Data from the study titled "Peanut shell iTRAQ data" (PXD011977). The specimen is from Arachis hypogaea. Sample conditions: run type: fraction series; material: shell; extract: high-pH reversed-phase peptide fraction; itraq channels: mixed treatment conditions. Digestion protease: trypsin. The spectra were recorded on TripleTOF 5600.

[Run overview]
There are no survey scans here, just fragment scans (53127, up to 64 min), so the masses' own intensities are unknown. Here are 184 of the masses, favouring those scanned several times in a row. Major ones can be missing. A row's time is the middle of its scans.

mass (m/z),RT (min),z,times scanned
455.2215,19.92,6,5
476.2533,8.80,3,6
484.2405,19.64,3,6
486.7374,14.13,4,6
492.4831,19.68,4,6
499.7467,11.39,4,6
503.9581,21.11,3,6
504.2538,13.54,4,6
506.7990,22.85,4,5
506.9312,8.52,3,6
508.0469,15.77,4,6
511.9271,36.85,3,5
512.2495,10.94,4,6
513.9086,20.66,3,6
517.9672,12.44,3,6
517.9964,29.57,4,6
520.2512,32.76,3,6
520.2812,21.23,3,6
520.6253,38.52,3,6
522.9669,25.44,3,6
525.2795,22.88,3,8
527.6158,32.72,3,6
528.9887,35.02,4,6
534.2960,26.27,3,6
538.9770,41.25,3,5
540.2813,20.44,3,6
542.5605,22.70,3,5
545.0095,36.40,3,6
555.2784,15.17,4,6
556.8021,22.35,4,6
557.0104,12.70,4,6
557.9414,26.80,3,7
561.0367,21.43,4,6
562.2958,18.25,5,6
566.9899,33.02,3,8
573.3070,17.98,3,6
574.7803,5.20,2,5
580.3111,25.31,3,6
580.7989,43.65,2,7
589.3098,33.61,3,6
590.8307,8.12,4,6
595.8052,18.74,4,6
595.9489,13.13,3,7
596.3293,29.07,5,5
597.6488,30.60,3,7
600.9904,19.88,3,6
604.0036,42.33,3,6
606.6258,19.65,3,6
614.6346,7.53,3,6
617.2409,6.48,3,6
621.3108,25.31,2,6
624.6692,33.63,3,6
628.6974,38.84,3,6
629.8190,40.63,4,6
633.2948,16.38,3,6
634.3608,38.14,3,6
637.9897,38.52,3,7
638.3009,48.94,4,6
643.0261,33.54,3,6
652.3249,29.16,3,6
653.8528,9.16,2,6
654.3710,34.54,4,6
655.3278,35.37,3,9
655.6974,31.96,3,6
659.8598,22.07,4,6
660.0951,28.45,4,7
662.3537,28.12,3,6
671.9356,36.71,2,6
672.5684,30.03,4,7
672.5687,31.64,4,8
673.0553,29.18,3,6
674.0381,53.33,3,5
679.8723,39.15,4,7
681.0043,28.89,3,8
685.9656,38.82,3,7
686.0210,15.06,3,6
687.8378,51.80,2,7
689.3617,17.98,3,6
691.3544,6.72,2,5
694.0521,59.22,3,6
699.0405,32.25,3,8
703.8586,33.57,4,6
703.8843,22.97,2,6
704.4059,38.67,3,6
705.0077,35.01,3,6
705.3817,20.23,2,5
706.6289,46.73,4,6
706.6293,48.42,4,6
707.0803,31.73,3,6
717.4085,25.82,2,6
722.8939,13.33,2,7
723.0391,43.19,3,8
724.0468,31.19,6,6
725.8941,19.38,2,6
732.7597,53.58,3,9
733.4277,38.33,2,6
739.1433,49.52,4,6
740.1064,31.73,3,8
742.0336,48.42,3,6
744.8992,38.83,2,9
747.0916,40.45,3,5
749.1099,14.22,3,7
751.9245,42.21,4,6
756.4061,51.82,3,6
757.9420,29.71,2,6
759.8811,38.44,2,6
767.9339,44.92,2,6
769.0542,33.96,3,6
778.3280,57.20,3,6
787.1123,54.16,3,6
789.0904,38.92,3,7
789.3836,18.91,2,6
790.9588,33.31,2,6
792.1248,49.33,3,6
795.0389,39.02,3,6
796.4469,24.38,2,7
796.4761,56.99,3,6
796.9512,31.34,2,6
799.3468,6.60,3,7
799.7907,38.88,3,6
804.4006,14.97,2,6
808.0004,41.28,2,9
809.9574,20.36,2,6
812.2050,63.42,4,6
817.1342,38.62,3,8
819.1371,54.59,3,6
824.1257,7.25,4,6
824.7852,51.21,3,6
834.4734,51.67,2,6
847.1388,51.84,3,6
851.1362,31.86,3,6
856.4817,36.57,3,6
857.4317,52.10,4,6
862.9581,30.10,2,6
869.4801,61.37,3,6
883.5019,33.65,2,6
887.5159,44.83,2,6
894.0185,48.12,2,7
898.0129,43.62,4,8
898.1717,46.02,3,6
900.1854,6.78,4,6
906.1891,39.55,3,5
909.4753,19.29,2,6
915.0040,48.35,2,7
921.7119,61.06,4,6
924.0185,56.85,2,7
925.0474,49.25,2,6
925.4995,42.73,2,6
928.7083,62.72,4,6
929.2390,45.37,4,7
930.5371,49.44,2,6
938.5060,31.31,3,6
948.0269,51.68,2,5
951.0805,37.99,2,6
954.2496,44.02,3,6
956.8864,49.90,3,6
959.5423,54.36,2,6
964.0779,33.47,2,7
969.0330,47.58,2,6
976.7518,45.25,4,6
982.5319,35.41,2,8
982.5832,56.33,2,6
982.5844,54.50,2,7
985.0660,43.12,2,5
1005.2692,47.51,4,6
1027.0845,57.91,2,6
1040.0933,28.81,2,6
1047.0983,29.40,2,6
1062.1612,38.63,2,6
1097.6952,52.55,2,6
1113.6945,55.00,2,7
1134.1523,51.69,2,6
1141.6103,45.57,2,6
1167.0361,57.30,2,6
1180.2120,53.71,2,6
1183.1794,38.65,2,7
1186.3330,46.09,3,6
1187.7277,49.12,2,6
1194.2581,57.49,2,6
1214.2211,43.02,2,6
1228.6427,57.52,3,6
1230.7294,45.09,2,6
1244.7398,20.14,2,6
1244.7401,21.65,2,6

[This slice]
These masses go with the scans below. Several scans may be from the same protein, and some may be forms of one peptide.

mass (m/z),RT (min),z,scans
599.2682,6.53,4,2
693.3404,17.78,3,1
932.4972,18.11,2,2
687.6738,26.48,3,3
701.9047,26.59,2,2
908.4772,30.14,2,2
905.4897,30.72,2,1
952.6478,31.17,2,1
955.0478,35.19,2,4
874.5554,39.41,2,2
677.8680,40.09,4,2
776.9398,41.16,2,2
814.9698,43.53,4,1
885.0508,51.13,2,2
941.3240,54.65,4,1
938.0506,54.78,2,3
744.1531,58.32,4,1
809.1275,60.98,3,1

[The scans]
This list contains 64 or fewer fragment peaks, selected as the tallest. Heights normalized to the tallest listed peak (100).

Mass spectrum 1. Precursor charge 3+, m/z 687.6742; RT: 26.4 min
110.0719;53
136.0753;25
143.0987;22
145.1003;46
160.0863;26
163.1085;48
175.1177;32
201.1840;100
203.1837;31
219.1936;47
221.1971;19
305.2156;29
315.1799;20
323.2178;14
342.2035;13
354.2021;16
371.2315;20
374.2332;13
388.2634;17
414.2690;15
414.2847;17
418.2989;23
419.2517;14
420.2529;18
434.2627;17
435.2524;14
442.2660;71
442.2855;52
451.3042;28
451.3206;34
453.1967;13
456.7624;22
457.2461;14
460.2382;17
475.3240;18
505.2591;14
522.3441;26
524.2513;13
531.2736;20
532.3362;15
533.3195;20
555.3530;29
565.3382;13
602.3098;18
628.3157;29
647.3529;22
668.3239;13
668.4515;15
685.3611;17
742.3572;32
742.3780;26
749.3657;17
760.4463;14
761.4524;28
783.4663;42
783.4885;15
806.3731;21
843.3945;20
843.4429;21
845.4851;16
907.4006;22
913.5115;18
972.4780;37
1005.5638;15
Interpretation: [iTRAQ8plex]-HILDEIETGGPAAM[Oxidation]MR [50%] or [iTRAQ8plex]-HILDEIETGGPAAMM[Oxidation]R [45%]
Matched peaks under the best match: 175.1177 (y1); 453.1967 (y3); 806.3731 (y8); 907.4006 (y9); 442.2660 (b1); 555.3530 (b2); 668.4515 (b3); 783.4663 (b4); 456.7624 (b5++); 685.3611 (b10++); 531.2736 (y5-CH4SO); 414.2690 (a1); 342.2035 (ILD internal); 110.0719 (immonium H)

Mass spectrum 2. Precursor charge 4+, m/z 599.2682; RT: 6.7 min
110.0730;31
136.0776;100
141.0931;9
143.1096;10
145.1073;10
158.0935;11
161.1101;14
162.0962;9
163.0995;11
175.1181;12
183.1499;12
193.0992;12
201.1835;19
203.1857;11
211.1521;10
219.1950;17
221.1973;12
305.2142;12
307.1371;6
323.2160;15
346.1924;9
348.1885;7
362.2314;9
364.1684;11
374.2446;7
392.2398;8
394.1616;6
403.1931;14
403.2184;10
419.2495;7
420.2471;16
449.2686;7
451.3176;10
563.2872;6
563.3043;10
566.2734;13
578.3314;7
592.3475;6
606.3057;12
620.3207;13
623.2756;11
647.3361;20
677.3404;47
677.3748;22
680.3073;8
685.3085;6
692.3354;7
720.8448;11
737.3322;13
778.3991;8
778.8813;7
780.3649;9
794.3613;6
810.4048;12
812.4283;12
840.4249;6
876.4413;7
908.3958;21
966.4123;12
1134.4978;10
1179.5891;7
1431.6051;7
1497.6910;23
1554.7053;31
Interpretation: [iTRAQ8plex]-GGGGGGYGGNGGNGGGGYGGGGYGGGR [90%]
Matched peaks: 175.1181 (y1); 566.2734 (y6); 623.2756 (y7); 680.3073 (y8); 737.3322 (y9); 362.2314 (b1); 419.2495 (b2); 647.3361 (b6); 810.4048 (b7); 158.0935 (y1-NH3); 1134.4978 (b12-H2O); 136.0776 (immonium Y)

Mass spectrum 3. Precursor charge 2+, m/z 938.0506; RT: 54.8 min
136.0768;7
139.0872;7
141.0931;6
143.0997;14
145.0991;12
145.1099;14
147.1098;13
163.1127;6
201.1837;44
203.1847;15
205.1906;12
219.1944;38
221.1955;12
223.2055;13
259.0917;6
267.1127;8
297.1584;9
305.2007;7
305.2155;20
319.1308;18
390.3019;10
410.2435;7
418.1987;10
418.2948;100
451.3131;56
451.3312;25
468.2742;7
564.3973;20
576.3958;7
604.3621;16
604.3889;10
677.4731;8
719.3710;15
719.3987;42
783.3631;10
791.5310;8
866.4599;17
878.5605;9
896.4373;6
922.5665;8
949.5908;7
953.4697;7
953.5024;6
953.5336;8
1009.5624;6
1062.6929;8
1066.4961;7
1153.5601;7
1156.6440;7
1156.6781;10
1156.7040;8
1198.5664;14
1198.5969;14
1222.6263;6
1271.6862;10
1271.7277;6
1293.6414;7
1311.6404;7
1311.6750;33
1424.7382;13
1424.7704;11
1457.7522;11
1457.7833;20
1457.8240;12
Interpretation: [iTRAQ8plex]-LWDFSMNLIK[iTRAQ8plex] [90%] or [iTRAQ8plex]-IWDFSMNLIK[iTRAQ8plex] [10%]
Matched peaks under the best match: 451.3131 (y1); 564.3973 (y2); 677.4731 (y3); 791.5310 (y4); 922.5665 (y5); 1156.6781 (y7); 1271.6862 (y8); 1457.7833 (y9); 418.2948 (b1); 719.3987 (b3); 866.4599 (b4); 953.5024 (b5); 1198.5969 (b7); 1311.6750 (b8); 1424.7704 (b9); 1293.6414 (b8-H2O); 390.3019 (a1)

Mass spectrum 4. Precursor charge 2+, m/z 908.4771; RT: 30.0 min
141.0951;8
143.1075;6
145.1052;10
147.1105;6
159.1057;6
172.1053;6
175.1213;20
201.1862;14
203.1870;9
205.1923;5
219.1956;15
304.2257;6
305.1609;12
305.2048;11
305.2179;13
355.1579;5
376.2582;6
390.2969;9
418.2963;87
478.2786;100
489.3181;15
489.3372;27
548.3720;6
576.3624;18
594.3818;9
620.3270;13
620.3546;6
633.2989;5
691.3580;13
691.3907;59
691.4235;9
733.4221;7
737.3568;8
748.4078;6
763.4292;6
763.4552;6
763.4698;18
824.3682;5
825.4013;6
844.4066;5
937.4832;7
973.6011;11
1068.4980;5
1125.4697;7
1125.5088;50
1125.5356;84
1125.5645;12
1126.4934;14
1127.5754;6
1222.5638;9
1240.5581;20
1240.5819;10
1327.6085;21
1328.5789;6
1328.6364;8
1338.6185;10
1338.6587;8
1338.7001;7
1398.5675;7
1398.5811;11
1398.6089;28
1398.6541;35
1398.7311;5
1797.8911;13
Interpretation: [iTRAQ8plex]-LASN[Deamidated]GMLSGSDGVFR [90%]
Matched peaks: 175.1213 (y1); 478.2786 (y4); 737.3568 (y7); 937.4832 (y9); 1068.4980 (y10); 1125.5356 (y11); 1240.5581 (y12); 1327.6085 (y13); 1398.6541 (y14); 418.2963 (b1); 489.3372 (b2); 576.3624 (b3); 691.3907 (b4); 748.4078 (b5); 1338.6587 (b11); 305.1609 (y2-NH3); 1222.5638 (y12-H2O); 390.2969 (a1); 548.3720 (a3)

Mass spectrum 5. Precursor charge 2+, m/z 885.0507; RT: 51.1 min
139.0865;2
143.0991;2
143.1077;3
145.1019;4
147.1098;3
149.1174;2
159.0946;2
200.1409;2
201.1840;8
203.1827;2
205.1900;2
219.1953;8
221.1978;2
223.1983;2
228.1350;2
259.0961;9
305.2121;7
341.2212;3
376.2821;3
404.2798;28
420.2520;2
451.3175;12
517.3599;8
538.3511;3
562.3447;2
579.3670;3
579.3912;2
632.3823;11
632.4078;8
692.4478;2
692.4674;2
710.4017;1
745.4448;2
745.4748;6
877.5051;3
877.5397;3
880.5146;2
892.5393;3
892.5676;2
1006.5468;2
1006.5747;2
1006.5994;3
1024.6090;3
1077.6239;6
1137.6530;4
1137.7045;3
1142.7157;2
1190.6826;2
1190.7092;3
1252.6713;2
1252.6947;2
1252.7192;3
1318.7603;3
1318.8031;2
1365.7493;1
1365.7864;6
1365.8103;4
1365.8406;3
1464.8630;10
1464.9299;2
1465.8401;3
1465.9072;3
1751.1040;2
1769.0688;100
Interpretation: [iTRAQ8plex]-VIDLFNALQK[iTRAQ8plex] [99%]
Matched peaks: 451.3175 (y1); 579.3670 (y2); 692.4674 (y3); 877.5397 (y5); 1024.6090 (y6); 1137.7045 (y7); 1252.7192 (y8); 1365.8103 (y9); 404.2798 (b1); 517.3599 (b2); 632.3823 (b3); 745.4748 (b4); 892.5393 (b5); 1006.5994 (b6); 1077.6239 (b7); 1190.7092 (b8); 1318.7603 (b9); 562.3447 (y2-NH3); 376.2821 (a1); 1769.0688 (parent); 305.2121 (tag ion)

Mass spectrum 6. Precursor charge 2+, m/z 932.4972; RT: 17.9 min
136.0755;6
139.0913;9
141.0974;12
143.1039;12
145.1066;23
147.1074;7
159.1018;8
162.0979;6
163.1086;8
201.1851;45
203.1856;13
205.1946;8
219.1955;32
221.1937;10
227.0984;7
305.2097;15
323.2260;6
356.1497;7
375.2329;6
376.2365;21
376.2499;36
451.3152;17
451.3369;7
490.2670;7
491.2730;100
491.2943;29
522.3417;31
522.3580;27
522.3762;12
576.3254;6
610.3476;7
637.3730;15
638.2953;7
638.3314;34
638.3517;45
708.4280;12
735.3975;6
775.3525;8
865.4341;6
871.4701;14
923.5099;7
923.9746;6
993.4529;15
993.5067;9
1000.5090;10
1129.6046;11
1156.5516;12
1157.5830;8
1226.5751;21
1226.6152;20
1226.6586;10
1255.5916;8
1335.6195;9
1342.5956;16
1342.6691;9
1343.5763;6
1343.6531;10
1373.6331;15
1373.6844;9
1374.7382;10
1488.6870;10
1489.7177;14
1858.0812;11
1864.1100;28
Interpretation: [iTRAQ8plex]-ADFPEEYADAK[iTRAQ8plex] [99%]
Matched peaks: 451.3152 (y1); 522.3580 (y2); 637.3730 (y3); 708.4280 (y4); 871.4701 (y5); 1000.5090 (y6); 1226.6152 (y8); 1373.6844 (y9); 1488.6870 (y10); 376.2499 (b1); 491.2730 (b2); 638.3517 (b3); 735.3975 (b4); 1156.5516 (b7); 1342.5956 (b9); 610.3476 (a3); 923.9746 (parent-NH3++); 136.0755 (immonium Y); 305.2097 (tag ion)

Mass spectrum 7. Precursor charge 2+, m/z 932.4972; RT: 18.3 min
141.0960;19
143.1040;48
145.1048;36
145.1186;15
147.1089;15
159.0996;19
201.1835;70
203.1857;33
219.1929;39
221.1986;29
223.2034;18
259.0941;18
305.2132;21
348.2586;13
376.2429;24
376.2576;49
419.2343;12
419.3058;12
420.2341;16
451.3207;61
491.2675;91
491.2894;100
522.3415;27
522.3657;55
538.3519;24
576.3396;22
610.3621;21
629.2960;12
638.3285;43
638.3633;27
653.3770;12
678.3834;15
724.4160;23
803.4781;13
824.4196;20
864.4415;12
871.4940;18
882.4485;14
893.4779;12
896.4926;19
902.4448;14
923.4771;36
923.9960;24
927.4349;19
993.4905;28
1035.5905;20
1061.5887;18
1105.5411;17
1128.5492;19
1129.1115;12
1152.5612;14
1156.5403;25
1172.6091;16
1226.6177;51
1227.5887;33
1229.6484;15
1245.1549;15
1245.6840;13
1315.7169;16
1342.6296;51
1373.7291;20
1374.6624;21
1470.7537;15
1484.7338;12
The same precursor as scan 6 and at about the same time. Shared peaks include scan 6's b1, b2, b7, y1, y2 and y8.
Interpretation: [iTRAQ8plex]-ADFPEEYADAK[iTRAQ8plex] [99%]
Matched peaks: 451.3207 (y1); 522.3657 (y2); 871.4940 (y5); 1226.6177 (y8); 376.2429 (b1); 491.2675 (b2); 864.4415 (b5); 993.4905 (b6); 1156.5403 (b7); 1227.5887 (b8); 1342.6296 (b9); 348.2586 (a1); 610.3621 (a3); 1128.5492 (a7); 923.4771 (parent-H2O++); 305.2132 (tag ion)

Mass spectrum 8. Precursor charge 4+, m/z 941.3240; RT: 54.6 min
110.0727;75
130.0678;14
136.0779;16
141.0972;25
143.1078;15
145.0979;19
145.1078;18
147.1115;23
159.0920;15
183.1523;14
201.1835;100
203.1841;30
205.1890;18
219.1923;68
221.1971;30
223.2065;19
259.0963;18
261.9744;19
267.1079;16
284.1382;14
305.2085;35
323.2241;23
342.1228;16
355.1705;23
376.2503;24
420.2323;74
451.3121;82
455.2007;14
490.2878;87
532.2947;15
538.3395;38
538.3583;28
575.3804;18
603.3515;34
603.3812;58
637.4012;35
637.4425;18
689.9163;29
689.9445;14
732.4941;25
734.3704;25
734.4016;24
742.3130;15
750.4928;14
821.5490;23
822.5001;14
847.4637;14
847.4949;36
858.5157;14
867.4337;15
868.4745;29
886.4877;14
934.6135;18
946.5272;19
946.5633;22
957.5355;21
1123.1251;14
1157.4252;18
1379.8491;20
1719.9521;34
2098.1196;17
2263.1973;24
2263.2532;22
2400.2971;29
Interpretation: [iTRAQ8plex]-DLSNLVK[iTRAQ8plex]PEDIITSEHLTTLLAIVSK[iTRAQ8plex] [99%]
Matched peaks: 451.3121 (y1); 538.3583 (y2); 637.4012 (y3); 750.4928 (y4); 821.5490 (y5); 934.6135 (y6); 858.5157 (y13++); 420.2323 (b1); 734.4016 (b4); 847.4949 (b5); 946.5633 (b6); 689.9163 (b7++); 1719.9521 (b10); 2263.2532 (b15); 2400.2971 (b16); 732.4941 (y4-H2O); 1123.1251 (b15-H2O++); 110.0727 (immonium H); 305.2085 (tag ion)

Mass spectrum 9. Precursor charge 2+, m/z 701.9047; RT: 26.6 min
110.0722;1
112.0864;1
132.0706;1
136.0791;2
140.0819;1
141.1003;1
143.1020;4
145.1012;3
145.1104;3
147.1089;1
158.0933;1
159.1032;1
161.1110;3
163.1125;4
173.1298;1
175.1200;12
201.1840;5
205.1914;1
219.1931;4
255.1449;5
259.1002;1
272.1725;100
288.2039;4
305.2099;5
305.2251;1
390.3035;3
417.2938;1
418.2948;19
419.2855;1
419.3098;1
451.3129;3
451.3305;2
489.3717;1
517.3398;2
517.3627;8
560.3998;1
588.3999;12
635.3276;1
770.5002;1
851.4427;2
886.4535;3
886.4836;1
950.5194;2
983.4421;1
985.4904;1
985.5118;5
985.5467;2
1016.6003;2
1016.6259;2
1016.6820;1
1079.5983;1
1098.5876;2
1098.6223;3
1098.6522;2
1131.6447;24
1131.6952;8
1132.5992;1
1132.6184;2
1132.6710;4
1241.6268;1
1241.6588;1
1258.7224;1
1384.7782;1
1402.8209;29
Interpretation: [iTRAQ8plex]-IVAISLDDPR [99%]
Matched peaks: 175.1200 (y1); 272.1725 (y2); 886.4535 (y8); 985.5467 (y9); 418.2948 (b1); 517.3627 (b2); 588.3999 (b3); 1016.6259 (b7); 1131.6447 (b8); 158.0933 (y1-NH3); 255.1449 (y2-NH3); 770.5002 (b5-H2O); 390.3035 (a1); 489.3717 (a2); 560.3998 (a3); 1402.8209 (parent); 112.0864 (immonium R-NH3); 305.2099 (tag ion)

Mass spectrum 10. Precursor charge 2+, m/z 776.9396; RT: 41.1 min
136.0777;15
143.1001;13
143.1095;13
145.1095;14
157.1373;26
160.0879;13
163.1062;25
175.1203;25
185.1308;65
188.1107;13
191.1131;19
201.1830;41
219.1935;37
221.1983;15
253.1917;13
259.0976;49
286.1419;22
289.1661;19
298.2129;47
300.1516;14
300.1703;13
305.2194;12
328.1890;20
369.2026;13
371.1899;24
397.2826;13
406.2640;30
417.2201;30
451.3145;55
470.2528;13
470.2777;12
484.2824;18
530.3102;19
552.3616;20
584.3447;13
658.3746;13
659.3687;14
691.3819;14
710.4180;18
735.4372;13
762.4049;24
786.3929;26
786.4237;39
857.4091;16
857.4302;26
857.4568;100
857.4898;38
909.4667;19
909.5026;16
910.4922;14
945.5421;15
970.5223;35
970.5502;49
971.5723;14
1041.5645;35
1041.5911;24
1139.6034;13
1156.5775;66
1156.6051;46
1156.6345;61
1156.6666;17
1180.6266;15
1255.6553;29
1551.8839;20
Interpretation: IALVDALAQQIQNR [99%]
Matched peaks: 175.1203 (y1); 289.1661 (y2); 417.2201 (y3); 530.3102 (y4); 658.3746 (y5); 786.4237 (y6); 857.4568 (y7); 970.5502 (y8); 1041.5911 (y9); 1156.6051 (y10); 1255.6553 (y11); 185.1308 (b2); 298.2129 (b3); 397.2826 (b4); 1139.6034 (y10-NH3); 157.1373 (a2); 286.1419 (VDA internal); 328.1890 (LVD internal)

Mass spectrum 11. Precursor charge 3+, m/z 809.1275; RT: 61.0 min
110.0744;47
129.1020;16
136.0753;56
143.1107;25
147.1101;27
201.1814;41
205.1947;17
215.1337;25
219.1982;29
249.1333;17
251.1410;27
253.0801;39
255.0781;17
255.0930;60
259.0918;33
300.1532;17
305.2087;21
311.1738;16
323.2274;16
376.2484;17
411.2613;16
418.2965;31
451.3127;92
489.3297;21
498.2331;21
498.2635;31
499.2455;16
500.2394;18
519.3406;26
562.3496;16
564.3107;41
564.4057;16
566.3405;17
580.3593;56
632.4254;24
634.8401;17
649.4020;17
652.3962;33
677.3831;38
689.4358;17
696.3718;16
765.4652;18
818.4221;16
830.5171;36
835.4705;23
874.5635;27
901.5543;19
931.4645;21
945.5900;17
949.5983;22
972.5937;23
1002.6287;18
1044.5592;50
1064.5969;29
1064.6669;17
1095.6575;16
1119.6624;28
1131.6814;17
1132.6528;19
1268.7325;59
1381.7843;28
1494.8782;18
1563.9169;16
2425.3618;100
Interpretation: [iTRAQ8plex]-ITLLEAGEHILSMFDK[iTRAQ8plex] [99%]
Matched peaks: 451.3127 (y1); 566.3405 (y2); 1044.5592 (y6); 418.2965 (b1); 519.3406 (b2); 632.4254 (b3); 874.5635 (b5); 945.5900 (b6); 1002.6287 (b7); 1268.7325 (b9); 1381.7843 (b10); 1494.8782 (b11); 1563.9169 (b12-H2O); 2425.3618 (parent); 305.2087 (tag ion)

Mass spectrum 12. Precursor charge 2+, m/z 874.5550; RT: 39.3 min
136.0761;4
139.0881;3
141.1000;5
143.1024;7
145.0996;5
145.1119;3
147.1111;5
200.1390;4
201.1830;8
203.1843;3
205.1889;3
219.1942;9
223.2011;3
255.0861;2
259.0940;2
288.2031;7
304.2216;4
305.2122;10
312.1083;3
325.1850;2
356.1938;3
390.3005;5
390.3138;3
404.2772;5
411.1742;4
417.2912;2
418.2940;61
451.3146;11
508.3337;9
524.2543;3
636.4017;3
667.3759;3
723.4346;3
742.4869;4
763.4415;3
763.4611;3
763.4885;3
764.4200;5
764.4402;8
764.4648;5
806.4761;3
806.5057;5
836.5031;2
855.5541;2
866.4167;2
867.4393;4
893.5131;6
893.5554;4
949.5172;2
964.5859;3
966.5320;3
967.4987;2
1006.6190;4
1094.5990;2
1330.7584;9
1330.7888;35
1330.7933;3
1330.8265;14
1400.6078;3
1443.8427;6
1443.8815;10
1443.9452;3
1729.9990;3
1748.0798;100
Interpretation: [iTRAQ8plex]-LPNLLSGLQGK[iTRAQ8plex] [99%]
Matched peaks: 451.3146 (y1); 508.3337 (y2); 636.4017 (y3); 806.5057 (y5); 1006.6190 (y7); 1330.7933 (y10); 418.2940 (b1); 742.4869 (b4); 855.5541 (b5); 390.3005 (a1); 1748.0798 (parent); 325.1850 (PNL internal); 356.1938 (GLQG internal); 305.2122 (tag ion)

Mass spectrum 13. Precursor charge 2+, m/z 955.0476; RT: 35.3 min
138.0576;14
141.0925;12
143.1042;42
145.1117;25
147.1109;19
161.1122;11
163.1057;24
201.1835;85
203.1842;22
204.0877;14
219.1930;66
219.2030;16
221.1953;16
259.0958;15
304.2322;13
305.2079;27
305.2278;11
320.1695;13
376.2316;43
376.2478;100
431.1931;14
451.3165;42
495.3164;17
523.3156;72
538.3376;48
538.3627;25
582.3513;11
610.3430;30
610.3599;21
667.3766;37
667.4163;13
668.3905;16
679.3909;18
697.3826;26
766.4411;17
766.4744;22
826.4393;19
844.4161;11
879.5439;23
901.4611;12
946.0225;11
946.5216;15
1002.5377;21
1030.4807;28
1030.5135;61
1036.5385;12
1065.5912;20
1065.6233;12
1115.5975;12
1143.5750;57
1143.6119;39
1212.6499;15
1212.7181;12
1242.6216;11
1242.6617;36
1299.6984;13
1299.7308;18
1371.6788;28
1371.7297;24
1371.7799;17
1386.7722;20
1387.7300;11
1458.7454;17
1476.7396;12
Interpretation: [iTRAQ8plex]-AFSSFGEIVESK[iTRAQ8plex] [99%]
Matched peaks: 451.3165 (y1); 766.4744 (y4); 879.5439 (y5); 1065.6233 (y7); 1299.6984 (y9); 376.2478 (b1); 523.3156 (b2); 610.3430 (b3); 697.3826 (b4); 901.4611 (b6); 1030.5135 (b7); 1143.6119 (b8); 1242.6617 (b9); 1371.7297 (b10); 1458.7454 (b11); 826.4393 (b5-H2O); 495.3164 (a2); 582.3513 (a3); 1115.5975 (a8); 946.0225 (parent-H2O++); 946.5216 (parent-NH3++)

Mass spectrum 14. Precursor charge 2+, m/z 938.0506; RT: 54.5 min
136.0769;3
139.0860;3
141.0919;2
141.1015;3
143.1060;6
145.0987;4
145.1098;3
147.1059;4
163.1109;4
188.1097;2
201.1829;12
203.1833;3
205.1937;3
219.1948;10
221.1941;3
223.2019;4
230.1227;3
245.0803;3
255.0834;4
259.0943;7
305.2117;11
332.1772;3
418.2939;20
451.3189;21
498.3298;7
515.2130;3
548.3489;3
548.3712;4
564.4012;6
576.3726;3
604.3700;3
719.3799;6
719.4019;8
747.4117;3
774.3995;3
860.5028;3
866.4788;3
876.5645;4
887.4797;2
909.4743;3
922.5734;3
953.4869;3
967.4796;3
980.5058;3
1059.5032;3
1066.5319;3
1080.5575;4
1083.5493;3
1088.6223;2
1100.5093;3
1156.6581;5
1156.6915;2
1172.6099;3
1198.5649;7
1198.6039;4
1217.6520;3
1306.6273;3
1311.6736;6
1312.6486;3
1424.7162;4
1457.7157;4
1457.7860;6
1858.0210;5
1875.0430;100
Same precursor as scan 3 and at about the same time. Recurring here: scan 3's b5, b7, b8, y1, y2, y5, y7 and y9.
Interpretation: [iTRAQ8plex]-LWDFSMNLIK[iTRAQ8plex] [90%] or [iTRAQ8plex]-IWDFSMNLIK[iTRAQ8plex] [10%]
Matched peaks under the best match: 451.3189 (y1); 564.4012 (y2); 922.5734 (y5); 1156.6581 (y7); 1457.7860 (y9); 418.2939 (b1); 604.3700 (b2); 719.4019 (b3); 866.4788 (b4); 953.4869 (b5); 1198.6039 (b7); 1311.6736 (b8); 1066.5319 (b6-H2O); 576.3726 (a2); 305.2117 (tag ion)

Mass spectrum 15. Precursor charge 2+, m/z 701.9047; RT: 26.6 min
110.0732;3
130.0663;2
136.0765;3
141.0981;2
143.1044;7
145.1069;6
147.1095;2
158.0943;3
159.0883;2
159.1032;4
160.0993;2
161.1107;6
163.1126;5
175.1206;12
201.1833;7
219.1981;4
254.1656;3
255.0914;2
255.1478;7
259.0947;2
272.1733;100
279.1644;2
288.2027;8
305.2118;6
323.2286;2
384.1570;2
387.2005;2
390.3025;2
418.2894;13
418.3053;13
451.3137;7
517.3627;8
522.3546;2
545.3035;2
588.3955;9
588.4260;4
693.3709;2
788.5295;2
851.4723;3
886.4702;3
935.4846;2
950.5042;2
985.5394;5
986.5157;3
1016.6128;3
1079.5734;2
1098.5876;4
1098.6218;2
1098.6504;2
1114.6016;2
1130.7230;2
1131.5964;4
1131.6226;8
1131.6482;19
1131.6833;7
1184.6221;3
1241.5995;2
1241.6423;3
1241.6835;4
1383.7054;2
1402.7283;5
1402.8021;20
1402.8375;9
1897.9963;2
The same precursor as scan 9 and at about the same time. Recurring here: scan 9's b2, b3, b7, b8, y1, y2, y8 and y9.
Interpretation: [iTRAQ8plex]-IVAISLDDPR [99%]
Matched peaks: 175.1206 (y1); 272.1733 (y2); 387.2005 (y3); 886.4702 (y8); 985.5394 (y9); 418.2894 (b1); 517.3627 (b2); 588.3955 (b3); 788.5295 (b5); 1016.6128 (b7); 1131.6482 (b8); 158.0943 (y1-NH3); 255.1478 (y2-NH3); 390.3025 (a1); 305.2118 (tag ion)

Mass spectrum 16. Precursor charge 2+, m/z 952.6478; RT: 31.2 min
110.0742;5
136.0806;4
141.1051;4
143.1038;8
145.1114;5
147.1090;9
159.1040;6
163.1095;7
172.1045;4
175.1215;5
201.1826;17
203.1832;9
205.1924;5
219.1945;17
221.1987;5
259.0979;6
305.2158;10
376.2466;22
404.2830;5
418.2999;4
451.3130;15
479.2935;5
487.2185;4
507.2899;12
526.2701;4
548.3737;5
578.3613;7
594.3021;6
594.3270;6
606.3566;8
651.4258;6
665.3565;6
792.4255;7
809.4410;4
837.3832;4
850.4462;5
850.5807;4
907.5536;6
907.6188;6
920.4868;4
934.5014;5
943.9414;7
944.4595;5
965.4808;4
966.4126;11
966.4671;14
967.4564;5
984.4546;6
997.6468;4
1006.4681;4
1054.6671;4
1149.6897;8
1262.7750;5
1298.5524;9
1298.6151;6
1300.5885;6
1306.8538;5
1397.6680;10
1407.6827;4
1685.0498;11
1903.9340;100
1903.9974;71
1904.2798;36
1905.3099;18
Interpretation: [iTRAQ8plex]-IK[iTRAQ8plex]FPLVFK[iTRAQ8plex] [50%]
Matched peaks: 451.3130 (y1); 1054.6671 (y6); 418.2999 (b1); 850.5807 (b2); 997.6468 (b3); 1306.8538 (b6)

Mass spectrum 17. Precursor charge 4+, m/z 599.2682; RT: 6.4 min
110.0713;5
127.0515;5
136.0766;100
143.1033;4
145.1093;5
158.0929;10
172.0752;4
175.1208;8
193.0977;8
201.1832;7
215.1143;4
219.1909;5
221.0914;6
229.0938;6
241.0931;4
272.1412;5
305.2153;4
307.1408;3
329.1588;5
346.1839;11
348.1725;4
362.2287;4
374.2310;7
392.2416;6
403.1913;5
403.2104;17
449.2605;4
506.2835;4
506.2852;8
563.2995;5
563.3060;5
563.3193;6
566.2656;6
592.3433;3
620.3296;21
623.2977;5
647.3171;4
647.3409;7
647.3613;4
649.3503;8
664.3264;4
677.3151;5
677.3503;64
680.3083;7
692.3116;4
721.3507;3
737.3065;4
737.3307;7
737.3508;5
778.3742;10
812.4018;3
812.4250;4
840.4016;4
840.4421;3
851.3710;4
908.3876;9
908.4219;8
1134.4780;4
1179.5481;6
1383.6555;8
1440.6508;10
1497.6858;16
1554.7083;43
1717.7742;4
The same precursor as scan 2 and at about the same time. Shared peaks include scan 2's b1, b6, y1, y6, y8 and y9.
Interpretation: [iTRAQ8plex]-GGGGGGYGGNGGNGGGGYGGGGYGGGR [90%]
Matched peaks: 175.1208 (y1); 346.1839 (y4); 566.2656 (y6); 623.2977 (y7); 680.3083 (y8); 737.3307 (y9); 362.2287 (b1); 647.3409 (b6); 158.0929 (y1-NH3); 215.1143 (y2-NH3); 329.1588 (y4-NH3); 229.0938 (GGN internal); 136.0766 (immonium Y)

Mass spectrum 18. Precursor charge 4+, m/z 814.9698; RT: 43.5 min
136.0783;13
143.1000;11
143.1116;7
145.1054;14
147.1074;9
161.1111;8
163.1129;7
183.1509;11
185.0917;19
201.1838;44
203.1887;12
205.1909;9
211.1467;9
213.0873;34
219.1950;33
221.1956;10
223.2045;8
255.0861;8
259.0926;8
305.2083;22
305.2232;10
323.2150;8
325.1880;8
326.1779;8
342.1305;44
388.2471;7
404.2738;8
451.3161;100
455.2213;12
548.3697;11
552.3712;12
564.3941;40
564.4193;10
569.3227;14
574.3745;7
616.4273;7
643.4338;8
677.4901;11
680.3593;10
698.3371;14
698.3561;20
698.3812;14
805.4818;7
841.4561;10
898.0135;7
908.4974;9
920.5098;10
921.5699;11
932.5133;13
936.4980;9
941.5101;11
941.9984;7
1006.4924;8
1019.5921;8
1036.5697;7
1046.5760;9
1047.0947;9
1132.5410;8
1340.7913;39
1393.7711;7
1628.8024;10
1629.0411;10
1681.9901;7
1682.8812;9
Interpretation: [iTRAQ8plex]-TYEPIK[iTRAQ8plex]PEDLSPLFPDELIK[iTRAQ8plex] [99%]
Matched peaks: 451.3161 (y1); 564.3941 (y2); 677.4901 (y3); 921.5699 (y5); 569.3227 (b2); 698.3561 (b3); 908.4974 (b5); 1340.7913 (b6); 841.4561 (b9++); 898.0135 (b10++); 941.5101 (b11++); 1046.5760 (b13++); 680.3593 (b3-H2O); 932.5133 (b11-H2O++); 136.0783 (immonium Y); 305.2083 (tag ion)

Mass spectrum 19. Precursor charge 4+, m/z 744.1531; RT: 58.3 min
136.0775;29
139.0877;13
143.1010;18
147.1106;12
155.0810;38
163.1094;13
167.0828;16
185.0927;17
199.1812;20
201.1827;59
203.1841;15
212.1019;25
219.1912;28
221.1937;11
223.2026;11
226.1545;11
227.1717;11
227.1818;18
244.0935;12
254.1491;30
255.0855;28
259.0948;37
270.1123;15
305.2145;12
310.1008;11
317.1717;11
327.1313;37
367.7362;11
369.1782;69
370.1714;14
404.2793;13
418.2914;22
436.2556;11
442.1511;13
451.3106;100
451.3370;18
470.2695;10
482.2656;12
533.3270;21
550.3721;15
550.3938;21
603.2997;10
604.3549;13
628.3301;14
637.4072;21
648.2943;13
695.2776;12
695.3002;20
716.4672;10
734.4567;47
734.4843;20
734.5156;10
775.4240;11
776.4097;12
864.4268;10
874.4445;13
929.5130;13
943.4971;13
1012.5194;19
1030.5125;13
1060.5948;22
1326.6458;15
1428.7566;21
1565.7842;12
Interpretation: LLADQSFVSSILASLPGVDPNDPSVK[iTRAQ8plex] [90%]
Matched peaks: 451.3106 (y1); 550.3938 (y2); 637.4072 (y3); 734.4843 (y4); 367.7362 (y4++); 482.2656 (y6++); 1060.5948 (y7); 1428.7566 (y11); 227.1717 (b2); 628.3301 (b6); 874.4445 (b8); 716.4672 (y4-H2O); 943.4971 (b9-H2O); 1030.5125 (b10-H2O); 199.1812 (a2); 254.1491 (PGV internal); 442.1511 (DPND internal)

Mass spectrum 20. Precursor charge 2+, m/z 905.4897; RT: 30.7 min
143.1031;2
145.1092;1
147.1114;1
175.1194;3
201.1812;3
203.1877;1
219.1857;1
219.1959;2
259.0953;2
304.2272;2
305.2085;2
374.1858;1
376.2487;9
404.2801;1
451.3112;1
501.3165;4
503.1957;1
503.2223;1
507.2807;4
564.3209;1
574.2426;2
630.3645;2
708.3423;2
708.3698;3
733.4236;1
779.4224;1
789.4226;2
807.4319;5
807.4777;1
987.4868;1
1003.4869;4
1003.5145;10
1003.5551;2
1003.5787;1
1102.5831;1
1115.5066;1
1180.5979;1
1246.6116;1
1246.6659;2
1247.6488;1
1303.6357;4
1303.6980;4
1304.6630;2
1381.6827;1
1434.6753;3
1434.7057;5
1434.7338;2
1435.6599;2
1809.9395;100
Interpretation: [iTRAQ8plex]-AMGGSVPFEEALAAR [99%]
Matched peaks: 175.1194 (y1); 501.3165 (y5); 630.3645 (y6); 1003.5145 (y9); 1102.5831 (y10); 1246.6659 (y12); 1434.7057 (y14); 376.2487 (b1); 507.2807 (b2); 564.3209 (b3); 708.3698 (b5); 807.4319 (b6); 1180.5979 (b9); 789.4226 (b6-H2O); 1809.9395 (parent)

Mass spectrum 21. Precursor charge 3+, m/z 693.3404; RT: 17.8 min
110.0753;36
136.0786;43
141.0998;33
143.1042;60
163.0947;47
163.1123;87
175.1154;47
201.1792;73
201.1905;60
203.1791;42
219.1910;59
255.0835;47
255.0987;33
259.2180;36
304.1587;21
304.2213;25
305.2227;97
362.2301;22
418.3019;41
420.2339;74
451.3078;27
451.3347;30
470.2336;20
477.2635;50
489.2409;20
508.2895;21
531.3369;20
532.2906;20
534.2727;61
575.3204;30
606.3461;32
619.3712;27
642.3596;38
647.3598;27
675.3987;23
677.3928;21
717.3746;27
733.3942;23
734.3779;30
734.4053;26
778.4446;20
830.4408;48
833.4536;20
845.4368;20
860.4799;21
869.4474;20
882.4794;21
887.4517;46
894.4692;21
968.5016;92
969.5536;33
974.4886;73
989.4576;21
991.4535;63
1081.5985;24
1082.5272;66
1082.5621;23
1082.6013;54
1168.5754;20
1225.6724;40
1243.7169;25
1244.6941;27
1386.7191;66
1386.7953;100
Interpretation: [iTRAQ8plex]-DGGLNDDISGPGTALSER [99%]
Matched peaks: 175.1154 (y1); 304.1587 (y2); 575.3204 (y5); 733.3942 (y7); 830.4408 (y8); 887.4517 (y9); 974.4886 (y10); 420.2339 (b1); 477.2635 (b2); 534.2727 (b3); 647.3598 (b4); 991.4535 (b7); 869.4474 (y9-H2O); 619.3712 (a4)

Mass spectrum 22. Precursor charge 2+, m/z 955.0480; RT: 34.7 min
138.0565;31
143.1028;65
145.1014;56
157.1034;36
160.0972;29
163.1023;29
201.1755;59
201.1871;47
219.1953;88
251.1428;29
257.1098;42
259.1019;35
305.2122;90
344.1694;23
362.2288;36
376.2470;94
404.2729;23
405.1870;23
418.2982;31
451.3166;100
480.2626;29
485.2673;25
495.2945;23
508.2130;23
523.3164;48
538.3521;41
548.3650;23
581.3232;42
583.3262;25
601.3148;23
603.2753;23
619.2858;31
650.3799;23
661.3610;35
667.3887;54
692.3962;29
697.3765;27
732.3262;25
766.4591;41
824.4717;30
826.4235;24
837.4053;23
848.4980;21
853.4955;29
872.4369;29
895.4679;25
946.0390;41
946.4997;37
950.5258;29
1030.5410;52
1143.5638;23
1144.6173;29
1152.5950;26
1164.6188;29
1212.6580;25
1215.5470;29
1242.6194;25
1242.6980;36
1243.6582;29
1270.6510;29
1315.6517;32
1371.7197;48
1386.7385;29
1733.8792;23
The same precursor as scan 13. The peaks in common include that scan's b1, b2, b4, b10, y1 and y4.
Interpretation: [iTRAQ8plex]-AFSSFGEIVESK[iTRAQ8plex] [99%]
Matched peaks: 451.3166 (y1); 538.3521 (y2); 667.3887 (y3); 766.4591 (y4); 1212.6580 (y8); 1386.7385 (y10); 376.2470 (b1); 523.3164 (b2); 697.3765 (b4); 1371.7197 (b10); 946.0390 (parent-H2O++); 946.4997 (parent-NH3++); 305.2122 (tag ion)

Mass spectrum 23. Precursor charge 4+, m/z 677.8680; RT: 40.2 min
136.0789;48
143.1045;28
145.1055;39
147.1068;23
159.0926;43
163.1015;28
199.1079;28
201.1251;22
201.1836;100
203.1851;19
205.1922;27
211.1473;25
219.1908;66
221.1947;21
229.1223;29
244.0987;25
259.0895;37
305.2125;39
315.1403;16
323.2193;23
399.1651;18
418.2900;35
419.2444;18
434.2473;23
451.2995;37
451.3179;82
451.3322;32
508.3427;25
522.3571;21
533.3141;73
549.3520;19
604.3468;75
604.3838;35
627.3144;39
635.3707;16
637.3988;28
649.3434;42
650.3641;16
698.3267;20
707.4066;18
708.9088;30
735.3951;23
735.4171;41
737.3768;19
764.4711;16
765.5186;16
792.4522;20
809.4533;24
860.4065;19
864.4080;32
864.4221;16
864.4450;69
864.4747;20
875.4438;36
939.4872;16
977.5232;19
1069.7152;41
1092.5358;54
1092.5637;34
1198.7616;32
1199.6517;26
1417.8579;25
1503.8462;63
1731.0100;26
Interpretation: [iTRAQ8plex]-LDAMELDLSSMESVK[iTRAQ8plex]K[iTRAQ8plex] [99%]
Matched peaks: 451.3179 (y1); 1069.7152 (y4); 1198.7616 (y5); 708.9088 (y7++); 1503.8462 (y8); 418.2900 (b1); 533.3141 (b2); 735.3951 (b4); 864.4450 (b5); 977.5232 (b6); 1092.5637 (b7); 707.4066 (a4); 305.2125 (tag ion)

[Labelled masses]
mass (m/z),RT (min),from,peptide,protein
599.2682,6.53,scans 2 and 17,[iTRAQ8plex]-GGGGGGYGGNGGNGGGGYGGGGYGGGR,RRM domain-containing protein (A0A445CFS4)
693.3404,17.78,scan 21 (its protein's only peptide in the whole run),[iTRAQ8plex]-DGGLNDDISGPGTALSER,GYF domain-containing protein (A0A444YSH4) (rests on one peptide)
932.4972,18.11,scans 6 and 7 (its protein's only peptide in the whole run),[iTRAQ8plex]-ADFPEEYADAK[iTRAQ8plex],YTH domain-containing protein (A0A445DS24) (rests on one peptide)
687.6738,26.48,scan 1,[iTRAQ8plex]-HILDEIETGGPAAM[Oxidation]MR (site uncertain),Ankyrin repeat domain-containing protein 2B (A0A6B9V2M1)
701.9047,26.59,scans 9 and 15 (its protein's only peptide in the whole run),[iTRAQ8plex]-IVAISLDDPR,inorganic diphosphatase (A0A445BAT5) (rests on one peptide)
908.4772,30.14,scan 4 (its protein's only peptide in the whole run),[iTRAQ8plex]-LASN[Deamidated]GMLSGSDGVFR,Transmembrane protein (A0A445DLS6) (rests on one peptide)
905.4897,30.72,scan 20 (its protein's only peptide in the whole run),[iTRAQ8plex]-AMGGSVPFEEALAAR,phosphoserine phosphatase (A0A444X7N1) (rests on one peptide)
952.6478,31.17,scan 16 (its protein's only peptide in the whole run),[iTRAQ8plex]-IK[iTRAQ8plex]FPLVFK[iTRAQ8plex] (only a guess),"Peptidase A1 domain-containing protein (A0A445C3U8), if the peptide is right (rests on one peptide)"
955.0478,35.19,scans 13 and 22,[iTRAQ8plex]-AFSSFGEIVESK[iTRAQ8plex],RRM domain-containing protein (A0A445CFS4)
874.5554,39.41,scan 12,[iTRAQ8plex]-LPNLLSGLQGK[iTRAQ8plex],dynamin GTPase (A0A445C0J8)
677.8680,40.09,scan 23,[iTRAQ8plex]-LDAMELDLSSMESVK[iTRAQ8plex]K[iTRAQ8plex],Short-chain dehydrogenase TIC 32 (A0A445BG39)
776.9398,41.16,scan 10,IALVDALAQQIQNR,dynamin GTPase (A0A445C0J8)
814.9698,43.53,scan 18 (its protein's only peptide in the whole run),[iTRAQ8plex]-TYEPIK[iTRAQ8plex]PEDLSPLFPDELIK[iTRAQ8plex],tryptophan synthase (A0A444X989) (rests on one peptide)
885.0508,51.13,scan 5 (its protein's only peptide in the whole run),[iTRAQ8plex]-VIDLFNALQK[iTRAQ8plex],SGNH hydrolase-type esterase domain-containing protein (A0A444X297) (rests on one peptide)
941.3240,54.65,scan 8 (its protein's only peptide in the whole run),[iTRAQ8plex]-DLSNLVK[iTRAQ8plex]PEDIITSEHLTTLLAIVSK[iTRAQ8plex],V-type proton ATPase subunit C (A0A444YS81) (rests on one peptide)
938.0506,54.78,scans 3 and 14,[iTRAQ8plex]-LWDFSMNLIK[iTRAQ8plex],Short-chain dehydrogenase TIC 32 (A0A445BG39)
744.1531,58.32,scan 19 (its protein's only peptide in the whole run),LLADQSFVSSILASLPGVDPNDPSVK[iTRAQ8plex],26S proteasome non-ATPase regulatory subunit 4 homolog (A0A445EUE2) (rests on one peptide)
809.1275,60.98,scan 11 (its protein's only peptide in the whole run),[iTRAQ8plex]-ITLLEAGEHILSMFDK[iTRAQ8plex],NADH:ubiquinone reductase (non-electrogenic) (A0A445E8H6) (rests on one peptide)

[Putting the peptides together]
- Scans 2, 13, 17 and 22: 2 peptides of RRM domain-containing protein (Ahy_A07g036296, A0A445CFS4). These scans cover residues 27-38 and 135-161 of its 185 residues.
- Scans 3, 14 and 23: 2 peptides of Short-chain dehydrogenase TIC 32 (Ahy_A09g042502, A0A445BG39). These scans cover residues 82-97 and 304-313 of its 648 residues.
- Scans 10 and 12: 2 peptides of dynamin GTPase (Ahy_A08g040720, A0A445C0J8). These scans cover residues 286-299 and 304-314 of its 999 residues.